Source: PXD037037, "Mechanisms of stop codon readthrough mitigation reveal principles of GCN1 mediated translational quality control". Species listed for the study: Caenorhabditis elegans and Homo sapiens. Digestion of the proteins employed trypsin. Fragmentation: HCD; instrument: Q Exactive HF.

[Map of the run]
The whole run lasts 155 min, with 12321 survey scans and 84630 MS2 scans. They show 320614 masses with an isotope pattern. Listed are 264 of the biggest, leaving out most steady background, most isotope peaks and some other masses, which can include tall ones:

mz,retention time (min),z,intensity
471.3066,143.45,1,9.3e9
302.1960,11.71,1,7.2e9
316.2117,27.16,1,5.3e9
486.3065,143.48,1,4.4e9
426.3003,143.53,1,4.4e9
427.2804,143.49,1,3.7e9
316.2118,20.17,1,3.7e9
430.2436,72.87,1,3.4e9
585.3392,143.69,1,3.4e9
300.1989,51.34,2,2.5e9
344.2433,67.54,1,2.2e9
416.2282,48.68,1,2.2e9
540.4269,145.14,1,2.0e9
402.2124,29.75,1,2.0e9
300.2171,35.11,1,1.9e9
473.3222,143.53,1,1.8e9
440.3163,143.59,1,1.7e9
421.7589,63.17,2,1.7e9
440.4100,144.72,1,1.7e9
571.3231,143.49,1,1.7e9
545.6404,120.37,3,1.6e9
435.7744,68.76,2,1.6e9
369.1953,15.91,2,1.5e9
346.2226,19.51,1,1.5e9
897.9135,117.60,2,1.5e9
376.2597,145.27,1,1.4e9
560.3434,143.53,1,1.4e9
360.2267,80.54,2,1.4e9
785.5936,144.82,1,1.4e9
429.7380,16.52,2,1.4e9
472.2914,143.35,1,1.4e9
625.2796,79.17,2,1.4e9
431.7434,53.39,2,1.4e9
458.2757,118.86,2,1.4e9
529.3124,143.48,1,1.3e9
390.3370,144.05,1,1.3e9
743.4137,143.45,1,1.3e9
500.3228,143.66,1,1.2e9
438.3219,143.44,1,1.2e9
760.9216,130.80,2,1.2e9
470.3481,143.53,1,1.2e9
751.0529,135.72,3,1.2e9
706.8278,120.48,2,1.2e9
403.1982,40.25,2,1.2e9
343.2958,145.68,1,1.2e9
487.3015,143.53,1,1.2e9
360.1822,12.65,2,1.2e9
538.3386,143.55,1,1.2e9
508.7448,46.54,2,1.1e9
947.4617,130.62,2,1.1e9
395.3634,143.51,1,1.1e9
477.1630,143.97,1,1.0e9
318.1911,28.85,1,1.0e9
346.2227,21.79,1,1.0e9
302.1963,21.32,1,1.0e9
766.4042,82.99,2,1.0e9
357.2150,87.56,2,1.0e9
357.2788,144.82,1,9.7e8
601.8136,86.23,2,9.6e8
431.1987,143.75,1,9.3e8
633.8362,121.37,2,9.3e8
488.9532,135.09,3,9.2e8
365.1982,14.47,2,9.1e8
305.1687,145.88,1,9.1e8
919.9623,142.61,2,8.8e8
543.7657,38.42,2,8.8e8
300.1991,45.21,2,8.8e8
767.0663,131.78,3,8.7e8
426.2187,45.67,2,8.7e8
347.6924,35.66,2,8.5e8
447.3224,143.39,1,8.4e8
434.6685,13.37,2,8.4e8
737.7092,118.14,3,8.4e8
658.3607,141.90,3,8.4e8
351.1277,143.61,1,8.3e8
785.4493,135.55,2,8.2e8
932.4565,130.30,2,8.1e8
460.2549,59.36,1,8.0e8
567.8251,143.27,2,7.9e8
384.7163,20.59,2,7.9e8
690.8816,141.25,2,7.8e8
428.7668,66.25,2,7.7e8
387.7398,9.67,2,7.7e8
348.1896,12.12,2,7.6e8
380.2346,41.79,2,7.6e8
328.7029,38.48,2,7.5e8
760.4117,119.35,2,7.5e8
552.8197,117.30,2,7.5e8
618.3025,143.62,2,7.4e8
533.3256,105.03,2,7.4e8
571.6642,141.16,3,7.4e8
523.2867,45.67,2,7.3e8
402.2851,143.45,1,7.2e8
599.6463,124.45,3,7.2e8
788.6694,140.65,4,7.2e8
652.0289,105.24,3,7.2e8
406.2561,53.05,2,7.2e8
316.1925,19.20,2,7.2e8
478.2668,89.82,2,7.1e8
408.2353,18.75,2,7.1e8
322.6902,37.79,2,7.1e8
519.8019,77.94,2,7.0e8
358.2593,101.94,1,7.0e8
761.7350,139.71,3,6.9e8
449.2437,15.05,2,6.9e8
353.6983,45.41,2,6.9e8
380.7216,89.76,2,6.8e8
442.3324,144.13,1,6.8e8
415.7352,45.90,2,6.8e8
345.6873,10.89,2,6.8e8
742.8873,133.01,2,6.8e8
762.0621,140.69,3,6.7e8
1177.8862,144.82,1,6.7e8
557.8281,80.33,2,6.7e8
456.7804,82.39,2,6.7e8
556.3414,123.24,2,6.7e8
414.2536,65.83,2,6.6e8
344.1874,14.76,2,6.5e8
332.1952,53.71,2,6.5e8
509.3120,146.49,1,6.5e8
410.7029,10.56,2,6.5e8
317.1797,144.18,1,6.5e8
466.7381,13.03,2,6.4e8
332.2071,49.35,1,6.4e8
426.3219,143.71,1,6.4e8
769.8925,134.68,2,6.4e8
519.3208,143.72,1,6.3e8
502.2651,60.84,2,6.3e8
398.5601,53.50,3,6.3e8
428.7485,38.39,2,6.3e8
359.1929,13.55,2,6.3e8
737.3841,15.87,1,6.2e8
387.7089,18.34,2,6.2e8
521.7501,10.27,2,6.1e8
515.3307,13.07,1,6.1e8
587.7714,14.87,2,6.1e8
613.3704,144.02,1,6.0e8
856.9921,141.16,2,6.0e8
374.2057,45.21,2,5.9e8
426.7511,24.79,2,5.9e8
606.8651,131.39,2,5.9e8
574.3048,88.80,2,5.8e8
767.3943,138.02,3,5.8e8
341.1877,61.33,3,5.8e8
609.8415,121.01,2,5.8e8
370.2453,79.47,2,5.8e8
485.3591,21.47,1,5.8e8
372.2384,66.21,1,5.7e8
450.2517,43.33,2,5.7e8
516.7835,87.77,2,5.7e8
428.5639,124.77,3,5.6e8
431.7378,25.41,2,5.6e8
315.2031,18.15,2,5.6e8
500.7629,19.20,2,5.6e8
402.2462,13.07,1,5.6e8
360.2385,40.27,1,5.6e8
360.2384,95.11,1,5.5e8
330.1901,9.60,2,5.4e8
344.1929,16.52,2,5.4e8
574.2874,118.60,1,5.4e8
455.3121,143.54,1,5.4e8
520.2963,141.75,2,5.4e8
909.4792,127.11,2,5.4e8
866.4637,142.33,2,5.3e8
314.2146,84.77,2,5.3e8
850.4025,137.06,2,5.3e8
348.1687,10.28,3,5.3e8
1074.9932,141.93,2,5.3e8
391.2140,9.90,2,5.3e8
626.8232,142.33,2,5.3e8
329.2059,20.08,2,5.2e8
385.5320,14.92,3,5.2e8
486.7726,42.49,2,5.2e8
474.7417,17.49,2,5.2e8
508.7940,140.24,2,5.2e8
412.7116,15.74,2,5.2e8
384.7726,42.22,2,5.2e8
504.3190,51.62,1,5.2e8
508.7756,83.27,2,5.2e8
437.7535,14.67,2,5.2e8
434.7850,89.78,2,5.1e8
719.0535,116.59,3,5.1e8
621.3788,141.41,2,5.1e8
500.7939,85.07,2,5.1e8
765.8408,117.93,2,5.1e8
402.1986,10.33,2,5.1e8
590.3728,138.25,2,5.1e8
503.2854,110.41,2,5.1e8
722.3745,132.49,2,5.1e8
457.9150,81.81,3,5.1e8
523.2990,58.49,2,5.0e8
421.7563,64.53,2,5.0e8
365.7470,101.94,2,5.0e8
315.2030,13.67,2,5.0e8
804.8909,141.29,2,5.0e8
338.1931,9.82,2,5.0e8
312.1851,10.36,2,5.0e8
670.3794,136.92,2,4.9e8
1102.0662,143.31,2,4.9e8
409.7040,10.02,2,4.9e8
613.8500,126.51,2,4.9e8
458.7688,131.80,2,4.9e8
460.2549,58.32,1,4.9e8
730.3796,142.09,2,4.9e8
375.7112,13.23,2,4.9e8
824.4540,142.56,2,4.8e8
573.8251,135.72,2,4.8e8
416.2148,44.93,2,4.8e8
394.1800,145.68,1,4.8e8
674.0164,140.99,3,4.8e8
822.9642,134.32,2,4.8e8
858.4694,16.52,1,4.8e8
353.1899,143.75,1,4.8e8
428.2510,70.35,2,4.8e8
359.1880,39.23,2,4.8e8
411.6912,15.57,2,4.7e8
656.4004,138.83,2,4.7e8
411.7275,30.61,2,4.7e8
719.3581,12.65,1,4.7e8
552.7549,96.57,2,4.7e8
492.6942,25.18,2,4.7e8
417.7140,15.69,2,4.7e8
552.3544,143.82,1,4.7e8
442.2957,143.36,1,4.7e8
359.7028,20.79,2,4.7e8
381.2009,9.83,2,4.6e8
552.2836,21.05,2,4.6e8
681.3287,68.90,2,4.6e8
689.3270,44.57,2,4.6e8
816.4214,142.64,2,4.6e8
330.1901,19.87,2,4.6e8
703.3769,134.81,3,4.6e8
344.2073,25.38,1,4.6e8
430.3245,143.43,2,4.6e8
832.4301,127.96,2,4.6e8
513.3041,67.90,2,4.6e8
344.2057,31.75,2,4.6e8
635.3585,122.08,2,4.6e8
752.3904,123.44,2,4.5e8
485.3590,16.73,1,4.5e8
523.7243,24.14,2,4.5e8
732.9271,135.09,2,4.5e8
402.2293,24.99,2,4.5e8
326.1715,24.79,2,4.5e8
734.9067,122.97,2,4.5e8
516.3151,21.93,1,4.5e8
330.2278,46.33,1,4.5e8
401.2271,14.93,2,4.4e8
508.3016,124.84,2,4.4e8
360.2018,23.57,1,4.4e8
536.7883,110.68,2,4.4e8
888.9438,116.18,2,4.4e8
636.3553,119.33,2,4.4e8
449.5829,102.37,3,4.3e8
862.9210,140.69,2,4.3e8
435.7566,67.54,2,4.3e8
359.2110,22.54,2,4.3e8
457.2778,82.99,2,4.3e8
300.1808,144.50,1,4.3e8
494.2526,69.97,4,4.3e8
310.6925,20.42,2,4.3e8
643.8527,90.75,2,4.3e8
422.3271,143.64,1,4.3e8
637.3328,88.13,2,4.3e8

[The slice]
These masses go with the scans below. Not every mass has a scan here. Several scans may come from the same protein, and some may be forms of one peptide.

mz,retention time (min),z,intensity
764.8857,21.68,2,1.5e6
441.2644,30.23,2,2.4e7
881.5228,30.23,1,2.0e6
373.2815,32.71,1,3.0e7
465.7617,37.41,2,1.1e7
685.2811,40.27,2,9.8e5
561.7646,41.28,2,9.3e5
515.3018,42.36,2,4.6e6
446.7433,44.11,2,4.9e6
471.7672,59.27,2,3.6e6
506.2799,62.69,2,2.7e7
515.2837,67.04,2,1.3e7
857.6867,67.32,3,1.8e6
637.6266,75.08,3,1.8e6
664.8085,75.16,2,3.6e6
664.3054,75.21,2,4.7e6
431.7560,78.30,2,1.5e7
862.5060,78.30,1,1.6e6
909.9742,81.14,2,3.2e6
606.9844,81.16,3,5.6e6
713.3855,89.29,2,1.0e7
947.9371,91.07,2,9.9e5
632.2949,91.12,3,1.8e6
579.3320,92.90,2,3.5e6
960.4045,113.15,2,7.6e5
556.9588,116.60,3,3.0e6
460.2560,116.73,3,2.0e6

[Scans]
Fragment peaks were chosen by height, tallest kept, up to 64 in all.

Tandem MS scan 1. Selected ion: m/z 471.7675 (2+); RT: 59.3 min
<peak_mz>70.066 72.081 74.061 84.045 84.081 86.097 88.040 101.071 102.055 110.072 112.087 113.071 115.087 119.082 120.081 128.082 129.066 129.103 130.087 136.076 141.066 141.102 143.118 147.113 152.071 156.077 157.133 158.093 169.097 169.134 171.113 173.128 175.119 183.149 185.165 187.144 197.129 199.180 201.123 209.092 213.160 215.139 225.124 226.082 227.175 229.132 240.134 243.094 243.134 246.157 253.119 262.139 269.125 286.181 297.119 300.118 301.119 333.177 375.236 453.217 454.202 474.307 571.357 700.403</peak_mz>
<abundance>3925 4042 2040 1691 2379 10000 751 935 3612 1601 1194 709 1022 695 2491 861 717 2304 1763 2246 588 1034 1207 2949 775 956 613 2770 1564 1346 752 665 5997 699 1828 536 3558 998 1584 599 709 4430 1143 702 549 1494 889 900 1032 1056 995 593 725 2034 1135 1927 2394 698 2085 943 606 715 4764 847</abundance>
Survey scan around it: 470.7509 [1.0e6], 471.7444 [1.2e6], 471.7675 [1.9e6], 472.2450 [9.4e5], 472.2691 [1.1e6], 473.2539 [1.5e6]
Proposed peptide: ELEPVTVR (0.95)
Ion assignments: P immonium = 70.07, V immonium = 72.08, T immonium = 74.06, E-H2O immonium = 84.05, L/I immonium = 86.10, a_1 = 102.06, R-NH3 immonium = 112.09, y_1-NH3 = 158.09, int. PV-CO = 169.13, int. VT-CO = 173.13, y_1 = 175.12, int. PV = 197.13, int. VT = 201.12, a_2 = 215.14, b_2-H2O = 225.12, b_2 = 243.13, y_5^2 = 286.18, y_3 = 375.24, y_4 = 474.31, y_5 = 571.36, y_6 = 700.40

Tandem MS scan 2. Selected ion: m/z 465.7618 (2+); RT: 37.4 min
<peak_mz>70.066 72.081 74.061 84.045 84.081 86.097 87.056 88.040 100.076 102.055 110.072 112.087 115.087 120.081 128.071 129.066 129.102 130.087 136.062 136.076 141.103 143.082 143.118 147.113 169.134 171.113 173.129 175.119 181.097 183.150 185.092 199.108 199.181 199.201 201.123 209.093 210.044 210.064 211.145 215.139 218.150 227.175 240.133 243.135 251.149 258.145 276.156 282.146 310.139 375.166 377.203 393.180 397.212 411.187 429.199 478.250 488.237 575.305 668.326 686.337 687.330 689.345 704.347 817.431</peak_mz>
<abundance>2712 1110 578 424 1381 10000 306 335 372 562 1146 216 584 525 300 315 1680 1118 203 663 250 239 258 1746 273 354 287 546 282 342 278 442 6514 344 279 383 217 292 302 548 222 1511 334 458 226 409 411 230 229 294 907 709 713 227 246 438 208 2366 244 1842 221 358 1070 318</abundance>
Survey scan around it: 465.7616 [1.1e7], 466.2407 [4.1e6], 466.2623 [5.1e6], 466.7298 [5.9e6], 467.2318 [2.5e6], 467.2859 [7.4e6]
Proposed peptide: LIEPTTEK (0.99)
Ion assignments: P immonium = 70.07, T immonium = 74.06, E-H2O immonium = 84.05, K-NH3 immonium = 84.08, L/I immonium = 86.10, E immonium = 102.06, y_1-H2O = 129.10, y_1-NH3 = 130.09, y_1 = 147.11, int. PT-CO = 171.11, int. PT-H2O = 181.10, int. PT = 199.11, a_2 = 199.18, int. IE-CO = 215.14, b_2 = 227.18, int. IE = 243.14, y_2-H2O = 258.15, y_2 = 276.16, y_3 = 377.20, int. EPTT = 429.20, y_4 = 478.25, y_5 = 575.31, y_6-H2O = 686.34, y_6 = 704.35, y_7 = 817.43

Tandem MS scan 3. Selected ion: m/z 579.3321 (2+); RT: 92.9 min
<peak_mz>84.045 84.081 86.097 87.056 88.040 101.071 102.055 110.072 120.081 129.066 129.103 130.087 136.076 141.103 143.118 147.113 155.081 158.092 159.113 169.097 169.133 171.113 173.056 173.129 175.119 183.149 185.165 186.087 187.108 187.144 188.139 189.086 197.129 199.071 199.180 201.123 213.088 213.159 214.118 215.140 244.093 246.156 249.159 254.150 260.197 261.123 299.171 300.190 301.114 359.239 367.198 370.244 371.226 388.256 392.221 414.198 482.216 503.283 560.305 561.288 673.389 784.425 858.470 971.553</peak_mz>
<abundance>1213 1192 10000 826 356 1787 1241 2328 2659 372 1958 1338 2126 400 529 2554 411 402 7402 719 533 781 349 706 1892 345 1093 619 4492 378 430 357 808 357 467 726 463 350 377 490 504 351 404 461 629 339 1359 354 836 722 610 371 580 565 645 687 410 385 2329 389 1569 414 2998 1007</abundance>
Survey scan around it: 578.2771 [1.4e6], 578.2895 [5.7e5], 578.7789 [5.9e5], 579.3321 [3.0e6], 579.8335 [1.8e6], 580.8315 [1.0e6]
Proposed peptide: SVIGQIGDQIK (0.99)
Ion assignments: Q-NH3 immonium = 84.05, K-NH3 immonium = 84.08, L/I immonium = 86.10, D immonium = 88.04, Q immonium = 101.07, y_1-H2O = 129.10, y_1-NH3 = 130.09, int. IG-CO = 143.12, y_1 = 147.11, int. GQ-CO = 158.09, a_2 = 159.11, b_2-H2O = 169.10, int. IG = 171.11, int. GD = 173.06, int. VI-CO = 185.17, int. GQ = 186.09, b_2 = 187.11, int. VI = 213.16, int. DQ = 244.09, y_2 = 260.20, int. IGQ = 299.17, b_3 = 300.19, int. GDQ = 301.11, y_3-H2O = 370.24, y_3-NH3 = 371.23, y_3 = 388.26, y_7-H2O^2 = 392.22, int. QIGD = 414.20, y_4 = 503.28, y_5 = 560.31, y_6 = 673.39, y_7-NH3 = 784.43, y_8 = 858.47, y_9 = 971.55

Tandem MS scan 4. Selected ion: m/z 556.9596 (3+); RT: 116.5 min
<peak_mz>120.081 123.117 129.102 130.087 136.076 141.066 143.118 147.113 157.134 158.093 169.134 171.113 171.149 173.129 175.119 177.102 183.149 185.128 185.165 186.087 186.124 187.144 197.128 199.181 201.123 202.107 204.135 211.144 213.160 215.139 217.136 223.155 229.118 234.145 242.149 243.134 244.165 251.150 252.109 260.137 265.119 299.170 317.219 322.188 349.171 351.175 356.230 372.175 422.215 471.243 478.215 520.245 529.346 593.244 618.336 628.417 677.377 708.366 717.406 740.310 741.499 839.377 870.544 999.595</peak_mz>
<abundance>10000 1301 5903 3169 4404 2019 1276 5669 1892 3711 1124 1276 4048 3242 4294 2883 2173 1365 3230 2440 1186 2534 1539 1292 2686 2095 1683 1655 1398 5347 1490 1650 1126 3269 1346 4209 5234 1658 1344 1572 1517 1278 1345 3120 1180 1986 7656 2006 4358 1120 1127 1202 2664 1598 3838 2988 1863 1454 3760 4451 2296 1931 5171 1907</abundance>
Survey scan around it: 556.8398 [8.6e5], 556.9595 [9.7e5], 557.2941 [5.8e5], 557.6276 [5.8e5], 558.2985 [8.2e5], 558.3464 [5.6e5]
Proposed peptide: HNVAPVVLVFDEDSK (0.99)
Ion assignments: F immonium = 120.08, y_1-H2O = 129.10, y_1-NH3 = 130.09, y_1 = 147.11, y_2 = 234.15, b_2 = 252.11, b_5^2 = 260.14, y_3 = 349.17, b_3 = 351.18, b_4 = 422.22, y_4 = 478.22, y_5 = 593.24, b_6 = 618.34, b_7 = 717.41, y_6 = 740.31, y_7 = 839.38

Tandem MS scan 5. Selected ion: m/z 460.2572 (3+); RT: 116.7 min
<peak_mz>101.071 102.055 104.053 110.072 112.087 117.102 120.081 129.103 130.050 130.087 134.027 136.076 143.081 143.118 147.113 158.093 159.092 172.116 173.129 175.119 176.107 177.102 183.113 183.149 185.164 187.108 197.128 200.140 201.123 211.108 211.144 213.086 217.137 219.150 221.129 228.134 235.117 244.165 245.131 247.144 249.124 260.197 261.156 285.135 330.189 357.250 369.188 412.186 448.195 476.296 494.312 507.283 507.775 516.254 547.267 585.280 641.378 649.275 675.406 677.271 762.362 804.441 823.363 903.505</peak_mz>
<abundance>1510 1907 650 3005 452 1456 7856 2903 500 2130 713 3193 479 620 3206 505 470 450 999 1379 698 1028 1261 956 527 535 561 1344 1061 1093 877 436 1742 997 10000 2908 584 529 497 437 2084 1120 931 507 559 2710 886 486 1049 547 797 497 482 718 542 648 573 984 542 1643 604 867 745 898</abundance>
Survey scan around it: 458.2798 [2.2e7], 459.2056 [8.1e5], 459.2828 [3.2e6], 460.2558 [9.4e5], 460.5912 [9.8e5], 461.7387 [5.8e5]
Proposed peptide: TFVQVYFHPLK (0.99)
Ion assignments: Q immonium = 101.07, H immonium = 110.07, F immonium = 120.08, y_1-H2O = 129.10, y_1-NH3 = 130.09, Y immonium = 136.08, y_1 = 147.11, int. PL-CO = 183.15, int. VQ-CO = 200.14, int. PL = 211.14, int. FV-CO = 219.15, a_2 = 221.13, int. VQ = 228.13, int. FV = 247.14, b_2 = 249.12, y_2 = 260.20, int. FH = 285.14, y_3 = 357.25, int. YFH = 448.20, y_4-H2O = 476.30, y_4 = 494.31, y_8-NH3^2 = 507.78, int. VYFH = 547.27, y_5 = 641.38, y_6 = 804.44, y_7 = 903.51

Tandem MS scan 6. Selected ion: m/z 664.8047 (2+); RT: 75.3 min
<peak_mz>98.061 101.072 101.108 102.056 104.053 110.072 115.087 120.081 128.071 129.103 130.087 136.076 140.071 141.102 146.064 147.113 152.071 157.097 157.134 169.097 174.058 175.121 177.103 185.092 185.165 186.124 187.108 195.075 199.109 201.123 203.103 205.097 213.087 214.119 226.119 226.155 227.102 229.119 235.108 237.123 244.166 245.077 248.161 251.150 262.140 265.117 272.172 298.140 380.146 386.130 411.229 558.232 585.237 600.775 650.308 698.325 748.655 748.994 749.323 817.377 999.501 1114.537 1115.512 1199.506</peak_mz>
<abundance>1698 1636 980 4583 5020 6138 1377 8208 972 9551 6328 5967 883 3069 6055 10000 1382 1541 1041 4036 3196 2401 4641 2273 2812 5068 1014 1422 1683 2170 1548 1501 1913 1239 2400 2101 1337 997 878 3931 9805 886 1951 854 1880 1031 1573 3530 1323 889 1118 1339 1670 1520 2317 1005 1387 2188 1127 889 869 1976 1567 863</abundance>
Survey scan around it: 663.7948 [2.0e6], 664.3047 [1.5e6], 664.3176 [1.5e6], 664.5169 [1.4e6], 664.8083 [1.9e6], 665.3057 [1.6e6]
Proposed peptide: TYDLHIC[Carbamidomethyl]YDK as its M+1 isotope (0.99)
Ion assignments: K immonium = 101.11, H immonium = 110.07, y_1-H2O = 129.10, y_1-NH3 = 130.09, Y immonium = 136.08, y_1 = 147.11, a_2 = 237.12, y_2 = 262.14, b_2 = 265.12, b_3 = 380.15, y_4 = 585.24, y_5 = 698.33, y_6-H2O = 817.38

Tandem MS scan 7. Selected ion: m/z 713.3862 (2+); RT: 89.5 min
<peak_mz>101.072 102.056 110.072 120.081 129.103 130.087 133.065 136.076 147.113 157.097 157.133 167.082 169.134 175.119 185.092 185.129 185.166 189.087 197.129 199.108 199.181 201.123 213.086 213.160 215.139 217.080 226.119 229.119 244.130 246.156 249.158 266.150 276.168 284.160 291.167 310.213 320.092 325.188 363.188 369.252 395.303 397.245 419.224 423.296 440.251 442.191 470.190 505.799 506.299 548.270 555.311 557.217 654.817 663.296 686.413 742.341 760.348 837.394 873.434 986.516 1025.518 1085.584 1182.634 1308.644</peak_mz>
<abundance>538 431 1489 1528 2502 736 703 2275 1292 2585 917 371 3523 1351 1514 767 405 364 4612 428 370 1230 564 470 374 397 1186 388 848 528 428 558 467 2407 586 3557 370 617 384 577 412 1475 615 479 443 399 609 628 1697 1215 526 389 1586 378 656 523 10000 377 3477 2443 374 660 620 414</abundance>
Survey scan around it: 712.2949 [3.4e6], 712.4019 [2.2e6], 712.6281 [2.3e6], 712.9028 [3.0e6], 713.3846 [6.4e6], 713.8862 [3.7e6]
Proposed peptide: GVSPVIIPDEQSGK (0.99)
Ion assignments: Q immonium = 101.07, E immonium = 102.06, a_2 = 129.10, y_1-NH3 = 130.09, y_1 = 147.11, b_2 = 157.10, int. SP-H2O = 167.08, int. PV-CO = 169.13, int. SP = 185.09, int. VI-CO = 185.17, int. PV = 197.13, int. PD = 213.09, int. VI = 213.16, b_3-H2O = 226.12, b_3 = 244.13, int. VSP-H2O = 266.15, int. VSP = 284.16, y_3 = 291.17, int. PVI = 310.21, int. SPVI = 397.25, y_4 = 419.22, int. PVII = 423.30, b_5 = 440.25, int. PDEQ = 470.19, y_5 = 548.27, y_6 = 663.30, y_7-H2O = 742.34, y_7 = 760.35, y_8 = 873.43, y_9 = 986.52, y_10 = 1085.58, y_11 = 1182.63

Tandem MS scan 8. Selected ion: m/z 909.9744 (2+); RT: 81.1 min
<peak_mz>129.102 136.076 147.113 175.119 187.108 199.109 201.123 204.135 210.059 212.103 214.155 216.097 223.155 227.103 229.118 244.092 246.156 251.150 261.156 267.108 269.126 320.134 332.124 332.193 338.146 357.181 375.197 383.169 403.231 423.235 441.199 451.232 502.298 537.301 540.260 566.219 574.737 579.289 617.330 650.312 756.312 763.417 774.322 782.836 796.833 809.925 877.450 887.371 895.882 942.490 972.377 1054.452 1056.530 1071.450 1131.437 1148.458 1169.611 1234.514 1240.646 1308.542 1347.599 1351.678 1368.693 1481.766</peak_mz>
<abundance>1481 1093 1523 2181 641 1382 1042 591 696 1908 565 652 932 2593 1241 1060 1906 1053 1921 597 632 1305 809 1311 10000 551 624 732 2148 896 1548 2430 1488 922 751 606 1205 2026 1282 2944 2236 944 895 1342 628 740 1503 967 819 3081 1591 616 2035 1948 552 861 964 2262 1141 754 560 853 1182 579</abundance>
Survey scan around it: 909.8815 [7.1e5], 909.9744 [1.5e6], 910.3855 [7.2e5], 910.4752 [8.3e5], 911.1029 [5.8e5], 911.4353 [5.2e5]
Proposed peptide: AEHIQAINPEVDVAAGGK (0.99)
Ion assignments: y_1-H2O = 129.10, y_1 = 147.11, y_2-NH3 = 187.11, int. PE-CO = 199.11, int. EV-CO = 201.12, y_2 = 204.14, int. NP = 212.10, int. HI-CO = 223.16, int. PE = 227.10, int. EV = 229.12, int. HI = 251.15, y_3 = 261.16, int. EH = 267.11, b_3-H2O = 320.13, y_4 = 332.19, b_3 = 338.15, y_5 = 403.23, a_4 = 423.24, int. PEVD = 441.20, b_4 = 451.23, y_6 = 502.30, b_5 = 579.29, y_7 = 617.33, b_12-H2O^2 = 650.31, b_7 = 763.42, y_16^2 = 809.93, b_8 = 877.45, y_10 = 942.49, y_11 = 1056.53, y_12 = 1169.61, y_13 = 1240.65, y_14-NH3 = 1351.68

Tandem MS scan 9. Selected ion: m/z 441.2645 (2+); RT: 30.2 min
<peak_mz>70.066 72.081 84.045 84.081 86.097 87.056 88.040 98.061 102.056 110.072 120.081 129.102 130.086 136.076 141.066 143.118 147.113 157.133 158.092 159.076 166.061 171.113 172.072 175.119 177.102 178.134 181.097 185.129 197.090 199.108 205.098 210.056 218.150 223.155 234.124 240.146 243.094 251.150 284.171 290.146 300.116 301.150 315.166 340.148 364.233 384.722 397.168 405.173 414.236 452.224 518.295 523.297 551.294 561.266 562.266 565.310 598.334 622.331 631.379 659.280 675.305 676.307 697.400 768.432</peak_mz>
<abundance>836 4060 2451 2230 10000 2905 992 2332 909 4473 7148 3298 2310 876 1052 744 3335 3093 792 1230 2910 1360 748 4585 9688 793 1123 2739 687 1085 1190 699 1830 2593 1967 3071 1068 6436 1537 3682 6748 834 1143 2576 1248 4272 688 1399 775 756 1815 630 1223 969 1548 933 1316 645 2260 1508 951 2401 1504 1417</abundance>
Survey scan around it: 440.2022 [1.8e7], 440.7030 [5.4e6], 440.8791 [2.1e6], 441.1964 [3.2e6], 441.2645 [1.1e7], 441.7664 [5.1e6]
Proposed peptide: LHISNVAK (0.99)
Ion assignments: V immonium = 72.08, K-NH3 immonium = 84.08, L/I immonium = 86.10, N immonium = 87.06, H immonium = 110.07, y_1-H2O = 129.10, y_1-NH3 = 130.09, y_1 = 147.11, y_2 = 218.15, a_2 = 223.16, b_2 = 251.15, int. SNV = 301.15, int. ISN = 315.17, b_3 = 364.23, y_7^2 = 384.72, y_4-NH3 = 414.24, int. HISN = 452.22, y_5 = 518.30, b_5 = 565.31, y_6 = 631.38, y_7 = 768.43

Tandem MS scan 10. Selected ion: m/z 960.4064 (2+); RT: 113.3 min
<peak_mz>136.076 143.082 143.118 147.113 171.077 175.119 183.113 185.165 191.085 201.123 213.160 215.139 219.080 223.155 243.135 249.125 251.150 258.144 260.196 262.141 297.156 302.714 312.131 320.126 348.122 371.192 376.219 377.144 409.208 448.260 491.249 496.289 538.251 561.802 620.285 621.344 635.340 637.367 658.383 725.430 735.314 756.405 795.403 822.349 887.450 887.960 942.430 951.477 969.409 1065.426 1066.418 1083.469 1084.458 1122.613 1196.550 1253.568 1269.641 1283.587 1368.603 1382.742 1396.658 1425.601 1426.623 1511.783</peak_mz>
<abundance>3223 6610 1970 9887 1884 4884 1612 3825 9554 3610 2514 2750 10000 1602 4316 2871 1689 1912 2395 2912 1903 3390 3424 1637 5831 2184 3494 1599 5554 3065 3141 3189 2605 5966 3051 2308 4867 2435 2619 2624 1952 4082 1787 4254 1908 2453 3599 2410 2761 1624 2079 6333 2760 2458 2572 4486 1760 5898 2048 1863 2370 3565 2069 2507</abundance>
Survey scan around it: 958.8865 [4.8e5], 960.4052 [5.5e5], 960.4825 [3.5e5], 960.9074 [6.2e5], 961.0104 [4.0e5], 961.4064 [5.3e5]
Proposed peptide: SMEFGDGINFSDEDTQK (0.99)
Ion assignments: y_1 = 147.11, a_2 = 191.09, b_2 = 219.08, y_2-NH3 = 258.14, a_3 = 320.13, b_3 = 348.12, y_3 = 376.22, int. FGDG = 377.14, y_4 = 491.25, y_5 = 620.29, y_6 = 735.31, y_7 = 822.35, y_8 = 969.41, y_9-NH3 = 1066.42, y_9 = 1083.47, y_10 = 1196.55, y_11 = 1253.57, y_12 = 1368.60, y_13 = 1425.60
Likely interfering peptide: IEQVVRPYHFLEFDK, 2+, precursor 960.51. Ions: b_2 = 243.14, y_2 = 262.14, b_3 = 371.19, y_3 = 409.21, y_4 = 538.25, b_6 = 725.43, b_9 = 1122.61

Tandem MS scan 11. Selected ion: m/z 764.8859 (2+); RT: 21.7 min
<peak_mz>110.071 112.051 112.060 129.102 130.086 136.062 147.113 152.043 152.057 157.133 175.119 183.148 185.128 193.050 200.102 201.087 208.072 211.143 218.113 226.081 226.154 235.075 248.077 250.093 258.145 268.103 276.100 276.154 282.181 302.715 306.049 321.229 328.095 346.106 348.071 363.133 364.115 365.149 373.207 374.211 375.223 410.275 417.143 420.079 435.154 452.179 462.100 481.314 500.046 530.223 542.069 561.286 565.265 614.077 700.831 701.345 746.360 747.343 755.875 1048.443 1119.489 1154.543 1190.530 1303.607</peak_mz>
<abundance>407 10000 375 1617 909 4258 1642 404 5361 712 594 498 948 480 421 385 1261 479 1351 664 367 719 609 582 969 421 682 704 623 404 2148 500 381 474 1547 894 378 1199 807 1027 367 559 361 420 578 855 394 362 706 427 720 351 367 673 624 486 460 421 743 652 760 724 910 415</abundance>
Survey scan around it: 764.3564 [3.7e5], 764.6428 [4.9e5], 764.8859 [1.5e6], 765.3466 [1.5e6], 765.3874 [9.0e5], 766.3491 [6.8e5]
Proposed peptide: KPLAAGNDNSGEVEK (0.99)
Ion assignments: y_1-H2O = 129.10, y_1-NH3 = 130.09, y_1 = 147.11, b_2 = 226.15, y_2-H2O = 258.15, y_2 = 276.15, b_3-H2O = 321.23, y_3 = 375.22, b_4 = 410.28, b_5 = 481.31, y_5 = 561.29, y_14^2 = 700.83, precursor-H2O^2 = 755.88, y_10 = 1048.44, y_11 = 1119.49, b_12 = 1154.54, y_12 = 1190.53, y_13 = 1303.61

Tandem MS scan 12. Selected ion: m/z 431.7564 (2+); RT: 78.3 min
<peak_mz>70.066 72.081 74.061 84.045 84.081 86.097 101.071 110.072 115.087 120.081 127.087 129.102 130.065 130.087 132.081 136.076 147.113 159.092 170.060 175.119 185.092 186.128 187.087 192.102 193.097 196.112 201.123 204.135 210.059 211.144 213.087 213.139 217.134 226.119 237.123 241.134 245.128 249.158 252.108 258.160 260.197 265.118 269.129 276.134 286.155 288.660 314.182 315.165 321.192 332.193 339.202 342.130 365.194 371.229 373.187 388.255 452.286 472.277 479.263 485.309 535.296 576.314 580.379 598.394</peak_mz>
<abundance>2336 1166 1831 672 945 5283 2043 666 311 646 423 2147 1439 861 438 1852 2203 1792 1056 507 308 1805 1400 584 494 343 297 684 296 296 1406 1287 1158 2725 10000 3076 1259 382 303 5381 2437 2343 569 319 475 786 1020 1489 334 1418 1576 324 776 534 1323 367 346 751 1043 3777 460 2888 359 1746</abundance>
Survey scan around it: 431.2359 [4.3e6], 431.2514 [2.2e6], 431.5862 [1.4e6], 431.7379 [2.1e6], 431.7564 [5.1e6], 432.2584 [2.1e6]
Proposed peptide: TYLPQLK (0.99)
Ion assignments: P immonium = 70.07, a_1 = 74.06, Q-NH3 immonium = 84.05, K-NH3 immonium = 84.08, L/I immonium = 86.10, Q immonium = 101.07, y_1-H2O = 129.10, y_1-NH3 = 130.09, Y immonium = 136.08, y_1 = 147.11, a_2 = 237.12, y_2 = 260.20, b_2 = 265.12, int. LPQ = 339.20, y_3-NH3 = 371.23, y_3 = 388.26, int. LPQL = 452.29, y_4 = 485.31, y_5 = 598.39

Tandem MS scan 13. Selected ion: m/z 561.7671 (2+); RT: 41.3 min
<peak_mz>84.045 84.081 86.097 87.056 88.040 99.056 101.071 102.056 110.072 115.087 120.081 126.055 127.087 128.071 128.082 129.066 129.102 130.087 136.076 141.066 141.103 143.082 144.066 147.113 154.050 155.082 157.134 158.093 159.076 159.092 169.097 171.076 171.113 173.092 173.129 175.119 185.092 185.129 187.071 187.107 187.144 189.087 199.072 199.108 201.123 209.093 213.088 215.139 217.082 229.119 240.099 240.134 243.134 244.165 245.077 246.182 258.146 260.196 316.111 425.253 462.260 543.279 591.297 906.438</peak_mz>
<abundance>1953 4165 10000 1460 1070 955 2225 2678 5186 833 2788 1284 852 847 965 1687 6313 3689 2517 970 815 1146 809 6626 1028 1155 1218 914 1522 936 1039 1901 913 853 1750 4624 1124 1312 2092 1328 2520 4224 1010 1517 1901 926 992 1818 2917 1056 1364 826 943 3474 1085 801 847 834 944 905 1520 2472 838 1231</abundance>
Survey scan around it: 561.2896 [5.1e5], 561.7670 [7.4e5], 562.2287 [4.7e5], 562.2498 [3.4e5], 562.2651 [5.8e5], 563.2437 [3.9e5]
Proposed peptide: SEDSLESVEK (0.90)
Ion assignments: E-H2O immonium = 84.05, K-NH3 immonium = 84.08, L/I immonium = 86.10, D immonium = 88.04, E immonium = 102.06, y_1-H2O = 129.10, y_1-NH3 = 130.09, y_1 = 147.11, a_2 = 189.09, b_2-H2O = 199.07, b_2 = 217.08, y_2-H2O = 258.15, y_4 = 462.26, y_5 = 591.30, y_8 = 906.44

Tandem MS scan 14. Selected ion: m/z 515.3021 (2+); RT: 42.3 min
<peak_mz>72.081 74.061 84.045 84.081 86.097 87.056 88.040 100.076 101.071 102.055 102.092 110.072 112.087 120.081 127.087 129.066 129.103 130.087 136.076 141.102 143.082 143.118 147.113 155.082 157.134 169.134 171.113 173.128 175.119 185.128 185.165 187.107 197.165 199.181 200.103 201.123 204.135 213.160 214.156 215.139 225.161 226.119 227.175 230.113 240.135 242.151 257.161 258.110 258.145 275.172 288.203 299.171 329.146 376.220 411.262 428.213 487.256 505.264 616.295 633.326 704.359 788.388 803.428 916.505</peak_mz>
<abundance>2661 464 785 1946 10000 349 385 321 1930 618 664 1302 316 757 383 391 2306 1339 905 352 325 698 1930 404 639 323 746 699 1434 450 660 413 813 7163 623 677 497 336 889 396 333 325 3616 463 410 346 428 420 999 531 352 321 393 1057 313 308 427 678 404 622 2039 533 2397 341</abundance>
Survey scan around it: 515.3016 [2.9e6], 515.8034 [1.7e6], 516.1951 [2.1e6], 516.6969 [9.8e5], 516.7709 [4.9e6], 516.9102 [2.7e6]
Proposed peptide: LLVAQETQK (0.99)
Ion assignments: V immonium = 72.08, T immonium = 74.06, E-H2O immonium = 84.05, K-NH3 immonium = 84.08, L/I immonium = 86.10, Q immonium = 101.07, E immonium = 102.06, y_1-H2O = 129.10, y_1-NH3 = 130.09, int. VA-CO = 143.12, y_1 = 147.11, int. VA = 171.11, int. LV-CO = 185.17, a_2 = 199.18, int. AQ = 200.10, int. LV = 213.16, b_2 = 227.18, int. TQ = 230.11, y_2-H2O = 257.16, int. QE = 258.11, y_2-NH3 = 258.15, y_2 = 275.17, int. VAQ = 299.17, int. AQE = 329.15, y_3 = 376.22, int. VAQE = 428.21, y_4-H2O = 487.26, y_4 = 505.26, y_5-NH3 = 616.30, y_5 = 633.33, y_6 = 704.36, y_7 = 803.43, y_8 = 916.51

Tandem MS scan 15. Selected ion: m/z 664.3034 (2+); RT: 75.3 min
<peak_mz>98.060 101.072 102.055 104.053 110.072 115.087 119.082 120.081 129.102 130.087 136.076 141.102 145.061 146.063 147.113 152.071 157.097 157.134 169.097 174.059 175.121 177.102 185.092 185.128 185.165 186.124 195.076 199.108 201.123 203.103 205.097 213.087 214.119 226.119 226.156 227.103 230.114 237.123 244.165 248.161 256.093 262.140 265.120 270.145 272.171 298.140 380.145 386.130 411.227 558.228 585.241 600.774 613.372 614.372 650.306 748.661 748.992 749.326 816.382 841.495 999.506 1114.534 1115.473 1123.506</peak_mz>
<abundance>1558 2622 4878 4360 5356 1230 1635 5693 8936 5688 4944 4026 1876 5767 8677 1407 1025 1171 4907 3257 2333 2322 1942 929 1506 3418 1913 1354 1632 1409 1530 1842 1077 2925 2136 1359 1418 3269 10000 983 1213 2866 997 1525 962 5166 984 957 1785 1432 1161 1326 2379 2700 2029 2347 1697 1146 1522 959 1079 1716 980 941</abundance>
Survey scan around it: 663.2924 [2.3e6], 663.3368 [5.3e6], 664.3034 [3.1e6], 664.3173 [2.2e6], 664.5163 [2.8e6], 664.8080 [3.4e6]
Proposed peptide: TYDLHIC[Carbamidomethyl]YDK (0.95)
Ion assignments: H immonium = 110.07, y_1-H2O = 129.10, y_1-NH3 = 130.09, Y immonium = 136.08, y_1 = 147.11, a_2 = 237.12, y_2 = 262.14, b_2 = 265.12, b_3 = 380.15, y_4 = 585.24

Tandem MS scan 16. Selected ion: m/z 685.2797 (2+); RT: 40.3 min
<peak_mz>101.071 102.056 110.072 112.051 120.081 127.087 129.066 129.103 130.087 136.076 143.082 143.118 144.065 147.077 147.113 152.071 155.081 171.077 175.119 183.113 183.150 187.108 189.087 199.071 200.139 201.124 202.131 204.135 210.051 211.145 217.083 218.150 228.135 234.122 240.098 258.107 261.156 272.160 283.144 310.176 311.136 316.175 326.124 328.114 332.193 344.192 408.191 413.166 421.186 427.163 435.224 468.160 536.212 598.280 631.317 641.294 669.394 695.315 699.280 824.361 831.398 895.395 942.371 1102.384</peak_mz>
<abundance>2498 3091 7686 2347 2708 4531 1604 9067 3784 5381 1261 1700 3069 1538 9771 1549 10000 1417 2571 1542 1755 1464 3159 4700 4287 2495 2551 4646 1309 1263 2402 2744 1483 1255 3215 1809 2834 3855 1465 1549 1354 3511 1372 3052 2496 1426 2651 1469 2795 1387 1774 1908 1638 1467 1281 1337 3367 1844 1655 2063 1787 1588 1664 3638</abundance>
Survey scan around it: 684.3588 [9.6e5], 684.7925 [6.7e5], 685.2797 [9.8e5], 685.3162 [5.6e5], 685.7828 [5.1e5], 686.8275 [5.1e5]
Proposed peptide: GPIC[Carbamidomethyl]NEYDGC[Carbamidomethyl]GK (0.99)
Ion assignments: E immonium = 102.06, a_2 = 127.09, y_1-H2O = 129.10, y_1-NH3 = 130.09, Y immonium = 136.08, y_1 = 147.11, b_2 = 155.08, y_2-NH3 = 187.11, y_2 = 204.14, y_4 = 421.19, y_5 = 536.21, y_6 = 699.28, y_8 = 942.37, y_9 = 1102.38

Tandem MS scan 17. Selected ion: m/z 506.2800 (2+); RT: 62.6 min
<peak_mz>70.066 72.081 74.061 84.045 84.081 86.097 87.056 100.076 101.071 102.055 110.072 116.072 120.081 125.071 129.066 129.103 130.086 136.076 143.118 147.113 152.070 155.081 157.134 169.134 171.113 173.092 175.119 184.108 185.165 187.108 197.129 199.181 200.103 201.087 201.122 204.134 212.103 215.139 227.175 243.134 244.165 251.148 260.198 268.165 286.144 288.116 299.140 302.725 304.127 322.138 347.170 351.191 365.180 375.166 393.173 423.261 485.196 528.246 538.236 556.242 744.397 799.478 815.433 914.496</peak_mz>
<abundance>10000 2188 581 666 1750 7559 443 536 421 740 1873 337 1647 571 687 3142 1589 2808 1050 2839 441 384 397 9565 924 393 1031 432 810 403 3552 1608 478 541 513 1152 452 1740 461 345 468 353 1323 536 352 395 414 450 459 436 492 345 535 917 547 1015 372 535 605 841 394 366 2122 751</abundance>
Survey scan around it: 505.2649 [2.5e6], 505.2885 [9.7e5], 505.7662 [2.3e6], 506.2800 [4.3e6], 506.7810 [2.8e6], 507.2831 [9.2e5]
Proposed peptide: no peptide assigned

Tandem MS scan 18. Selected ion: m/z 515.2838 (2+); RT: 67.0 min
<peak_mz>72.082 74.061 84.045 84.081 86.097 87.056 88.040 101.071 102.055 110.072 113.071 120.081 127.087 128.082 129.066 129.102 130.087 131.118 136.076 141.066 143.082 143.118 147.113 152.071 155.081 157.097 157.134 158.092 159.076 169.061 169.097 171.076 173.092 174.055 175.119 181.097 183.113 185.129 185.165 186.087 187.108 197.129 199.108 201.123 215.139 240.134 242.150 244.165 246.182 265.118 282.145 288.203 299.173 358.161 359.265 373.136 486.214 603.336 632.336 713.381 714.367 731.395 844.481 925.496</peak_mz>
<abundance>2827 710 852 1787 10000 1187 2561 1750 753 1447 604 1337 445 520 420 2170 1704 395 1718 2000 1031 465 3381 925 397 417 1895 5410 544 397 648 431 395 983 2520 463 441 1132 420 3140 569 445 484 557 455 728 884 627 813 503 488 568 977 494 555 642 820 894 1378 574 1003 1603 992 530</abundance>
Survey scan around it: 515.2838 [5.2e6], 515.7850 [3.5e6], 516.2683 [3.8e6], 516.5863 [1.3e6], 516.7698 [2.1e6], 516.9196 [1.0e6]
Proposed peptide: NALQEDLVK (0.99)
Ion assignments: V immonium = 72.08, E-H2O immonium = 84.05, K-NH3 immonium = 84.08, L/I immonium = 86.10, a_1 = 87.06, D immonium = 88.04, Q immonium = 101.07, E immonium = 102.06, y_1-H2O = 129.10, y_1-NH3 = 130.09, y_1 = 147.11, int. AL-CO = 157.13, a_2 = 158.09, b_2-NH3 = 169.06, int. AL = 185.13, b_2 = 186.09, int. LQ = 242.15, y_2 = 246.18, b_3-NH3 = 282.15, b_3 = 299.17, int. EDL = 358.16, y_3 = 359.27, int. QED = 373.14, y_5 = 603.34, y_6-H2O = 713.38, y_6-NH3 = 714.37, y_6 = 731.40, y_7 = 844.48

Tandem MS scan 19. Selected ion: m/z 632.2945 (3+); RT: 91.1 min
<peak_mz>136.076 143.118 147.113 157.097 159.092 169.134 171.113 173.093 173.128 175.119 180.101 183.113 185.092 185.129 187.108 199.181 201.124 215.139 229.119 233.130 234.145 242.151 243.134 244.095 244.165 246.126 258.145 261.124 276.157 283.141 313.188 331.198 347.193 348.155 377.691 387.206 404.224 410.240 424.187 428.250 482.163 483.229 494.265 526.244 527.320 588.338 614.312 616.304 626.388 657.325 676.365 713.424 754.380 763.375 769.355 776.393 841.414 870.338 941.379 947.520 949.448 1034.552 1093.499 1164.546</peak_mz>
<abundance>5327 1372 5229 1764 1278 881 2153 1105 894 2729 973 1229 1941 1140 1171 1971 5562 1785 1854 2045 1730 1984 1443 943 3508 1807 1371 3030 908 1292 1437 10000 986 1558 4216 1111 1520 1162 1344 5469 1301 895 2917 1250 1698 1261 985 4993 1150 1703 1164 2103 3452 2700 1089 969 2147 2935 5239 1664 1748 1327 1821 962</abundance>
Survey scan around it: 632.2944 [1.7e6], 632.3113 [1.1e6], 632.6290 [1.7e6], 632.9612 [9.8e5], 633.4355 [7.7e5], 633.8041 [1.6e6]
Proposed peptide: GSLMHGDGDALSPYYPSK (0.99)
Ion assignments: Y immonium = 136.08, y_1 = 147.11, y_3-H2O^2 = 157.10, y_2 = 234.15, int. GDA = 244.10, b_3 = 258.15, y_3-H2O = 313.19, y_3 = 331.20, int. SPY = 348.16, y_6^2 = 377.69, int. PYY = 424.19, y_4 = 494.27, b_5 = 526.24, y_5 = 657.33, y_6 = 754.38, y_7 = 841.41, b_9 = 870.34, b_10 = 941.38

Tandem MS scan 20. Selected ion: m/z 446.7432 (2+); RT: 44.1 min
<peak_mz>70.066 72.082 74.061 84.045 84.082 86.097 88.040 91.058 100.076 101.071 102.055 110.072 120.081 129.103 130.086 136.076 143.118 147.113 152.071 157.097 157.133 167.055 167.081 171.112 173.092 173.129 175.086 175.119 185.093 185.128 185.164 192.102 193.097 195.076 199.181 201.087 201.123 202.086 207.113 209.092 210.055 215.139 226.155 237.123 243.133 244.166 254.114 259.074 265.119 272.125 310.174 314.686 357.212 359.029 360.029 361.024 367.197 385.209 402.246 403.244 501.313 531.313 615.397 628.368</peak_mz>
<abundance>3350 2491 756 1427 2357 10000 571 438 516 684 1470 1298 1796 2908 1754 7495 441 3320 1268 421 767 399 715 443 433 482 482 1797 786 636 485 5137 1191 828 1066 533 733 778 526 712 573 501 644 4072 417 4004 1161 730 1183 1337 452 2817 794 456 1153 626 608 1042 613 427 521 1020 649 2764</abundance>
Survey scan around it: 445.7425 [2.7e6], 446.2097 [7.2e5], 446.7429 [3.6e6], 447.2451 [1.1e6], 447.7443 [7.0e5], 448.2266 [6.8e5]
Proposed peptide: YTPSSLPK (0.95)
Ion assignments: P immonium = 70.07, T immonium = 74.06, K-NH3 immonium = 84.08, L/I immonium = 86.10, y_1-H2O = 129.10, y_1-NH3 = 130.09, Y immonium = 136.08, y_1 = 147.11, int. PS-CO = 157.10, int. PS-H2O = 167.08, int. SL-CO = 173.13, int. PS = 185.09, int. SL = 201.12, y_2-H2O = 226.16, a_2 = 237.12, y_2 = 244.17, int. PSS-H2O = 254.11, b_2 = 265.12, int. PSS = 272.13, y_6^2 = 314.69, int. PSSL = 385.21, y_5 = 531.31, y_6 = 628.37

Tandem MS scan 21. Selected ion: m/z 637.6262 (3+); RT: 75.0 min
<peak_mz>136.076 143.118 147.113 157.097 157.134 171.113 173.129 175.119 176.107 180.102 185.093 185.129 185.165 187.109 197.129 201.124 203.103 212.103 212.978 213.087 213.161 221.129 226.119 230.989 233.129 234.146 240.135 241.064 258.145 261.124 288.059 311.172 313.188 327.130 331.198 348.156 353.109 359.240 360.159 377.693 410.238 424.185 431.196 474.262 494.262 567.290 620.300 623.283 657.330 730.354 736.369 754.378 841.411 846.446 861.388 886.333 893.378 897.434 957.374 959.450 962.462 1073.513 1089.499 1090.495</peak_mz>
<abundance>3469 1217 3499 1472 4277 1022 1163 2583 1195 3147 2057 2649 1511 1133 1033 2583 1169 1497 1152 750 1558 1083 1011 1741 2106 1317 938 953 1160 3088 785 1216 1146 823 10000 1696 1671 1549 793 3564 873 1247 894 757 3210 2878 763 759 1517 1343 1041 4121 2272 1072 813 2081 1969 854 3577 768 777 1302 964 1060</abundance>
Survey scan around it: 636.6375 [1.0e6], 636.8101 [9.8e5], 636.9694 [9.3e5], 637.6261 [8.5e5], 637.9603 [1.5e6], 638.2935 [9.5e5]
Against scan 19, the neutral mass is about 16.00 Da heavier. The peaks in common include scan 19's y_1, y_2, y_3, y_4, y_5, y_6, y_6^2 and y_7. Shifted by that mass: scan 19's b_9 to 886.33, b_10 to 957.37.
Proposed peptide: GSLM[Oxidation]HGDGDALSPYYPSK (0.99)
Ion assignments: Y immonium = 136.08, y_1 = 147.11, y_3-H2O^2 = 157.10, y_2 = 234.15, b_3-H2O = 240.14, b_3 = 258.15, y_3-H2O = 313.19, y_3 = 331.20, int. SLM[Oxidation] = 348.16, y_6^2 = 377.69, int. PYY = 424.19, y_4 = 494.26, y_5 = 657.33, y_6-H2O = 736.37, y_6 = 754.38, y_7 = 841.41, b_9 = 886.33, b_10-CH4SO = 893.38, b_10 = 957.37
Likely interfering peptide: AIMDIYPEGHK, 2+, precursor 637.32. Ions: b_2 = 185.13, b_4 = 431.20, y_5 = 567.29, y_6 = 730.35, y_9 = 1089.50

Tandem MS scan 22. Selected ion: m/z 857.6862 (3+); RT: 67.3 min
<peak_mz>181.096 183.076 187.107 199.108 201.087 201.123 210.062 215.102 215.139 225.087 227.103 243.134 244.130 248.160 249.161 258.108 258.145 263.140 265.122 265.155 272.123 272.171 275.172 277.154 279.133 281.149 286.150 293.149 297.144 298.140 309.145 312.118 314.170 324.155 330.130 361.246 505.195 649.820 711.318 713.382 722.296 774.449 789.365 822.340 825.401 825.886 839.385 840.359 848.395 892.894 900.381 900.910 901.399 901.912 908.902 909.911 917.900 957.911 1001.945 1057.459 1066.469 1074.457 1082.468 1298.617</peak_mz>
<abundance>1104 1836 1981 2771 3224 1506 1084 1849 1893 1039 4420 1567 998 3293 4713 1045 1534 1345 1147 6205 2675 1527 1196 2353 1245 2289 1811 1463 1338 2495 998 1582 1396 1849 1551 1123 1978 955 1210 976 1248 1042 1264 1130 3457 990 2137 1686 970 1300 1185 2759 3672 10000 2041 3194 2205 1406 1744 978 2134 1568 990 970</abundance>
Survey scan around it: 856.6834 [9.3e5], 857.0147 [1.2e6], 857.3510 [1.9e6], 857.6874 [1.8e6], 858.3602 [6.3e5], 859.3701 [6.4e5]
Proposed peptide: no peptide assigned

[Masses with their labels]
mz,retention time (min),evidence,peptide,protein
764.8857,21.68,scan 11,KPLAAGNDNSGEVEK,atg-3
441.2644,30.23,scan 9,LHISNVAK,nrf-5
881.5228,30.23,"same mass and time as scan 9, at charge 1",LHISNVAK,nrf-5
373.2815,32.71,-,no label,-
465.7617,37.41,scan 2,LIEPTTEK,tag-131
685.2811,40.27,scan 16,GPIC[Carbamidomethyl]NEYDGC[Carbamidomethyl]GK,C02B10.3
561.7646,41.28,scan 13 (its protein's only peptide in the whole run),SEDSLESVEK,C2H2-type domain-containing protein (Q8MQ25) (rests on one peptide)
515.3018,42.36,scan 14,LLVAQETQK,erl-1
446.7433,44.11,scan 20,YTPSSLPK,nrf-5
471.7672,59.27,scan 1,ELEPVTVR,dis-3
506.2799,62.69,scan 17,no label,-
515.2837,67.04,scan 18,NALQEDLVK,erl-1
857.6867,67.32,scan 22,no label,-
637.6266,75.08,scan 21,GSLM[Oxidation]HGDGDALSPYYPSK,gcp-2.1
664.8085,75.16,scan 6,TYDLHIC[Carbamidomethyl]YDK as its M+1 isotope,atg-3
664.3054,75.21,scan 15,TYDLHIC[Carbamidomethyl]YDK,atg-3
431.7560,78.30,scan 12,TYLPQLK,gcp-2.1
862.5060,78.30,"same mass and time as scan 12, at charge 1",TYLPQLK,gcp-2.1
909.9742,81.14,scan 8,AEHIQAINPEVDVAAGGK,tag-131
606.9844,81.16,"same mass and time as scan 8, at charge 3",AEHIQAINPEVDVAAGGK,tag-131
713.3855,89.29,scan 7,GVSPVIIPDEQSGK,gcp-2.1
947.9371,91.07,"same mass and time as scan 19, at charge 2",GSLMHGDGDALSPYYPSK,gcp-2.1
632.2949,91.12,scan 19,GSLMHGDGDALSPYYPSK,gcp-2.1
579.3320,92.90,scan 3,SVIGQIGDQIK,Solute carrier organic anion transporter family member (O62421)
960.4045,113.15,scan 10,SMEFGDGINFSDEDTQK,mrps-30
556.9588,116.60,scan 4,HNVAPVVLVFDEDSK,dis-3
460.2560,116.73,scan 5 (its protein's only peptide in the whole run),TFVQVYFHPLK,scp-1 (rests on one peptide)

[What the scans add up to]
- Scans 1 and 4: 2 peptides of Probable exosome complex exonuclease RRP44 (dis-3, Q17632). These scans cover residues 172-186 and 915-922 of its 961 residues.
- Scans 2 and 8: 2 peptides of Neuferricin homolog (tag-131, Q9XXA7). These scans cover residues 81-98 and 269-276 of its 326 residues.
- Scans 6, 11 and 15: 2 peptides of Ubiquitin-like-conjugating enzyme ATG3 (atg-3, Q9N369). These scans cover residues 174-188 and 191-200 of its 305 residues.
- Scans 7, 12, 19 and 21: 3 peptides of Glutamate carboxypeptidase 2 homolog (gcp-2.1, P91406). These scans cover residues 150-163, 266-283 and 617-623 of its 770 residues.
- Scans 9 and 20: 2 peptides of Nose resistant to fluoxetine protein 5 (nrf-5, Q93796). These scans cover residues 75-82 and 354-361 of its 551 residues.
- Scans 14 and 18: 2 peptides of Erlin (erl-1, A3QMC6). These scans cover residues 148-156 and 191-199 of its 312 residues.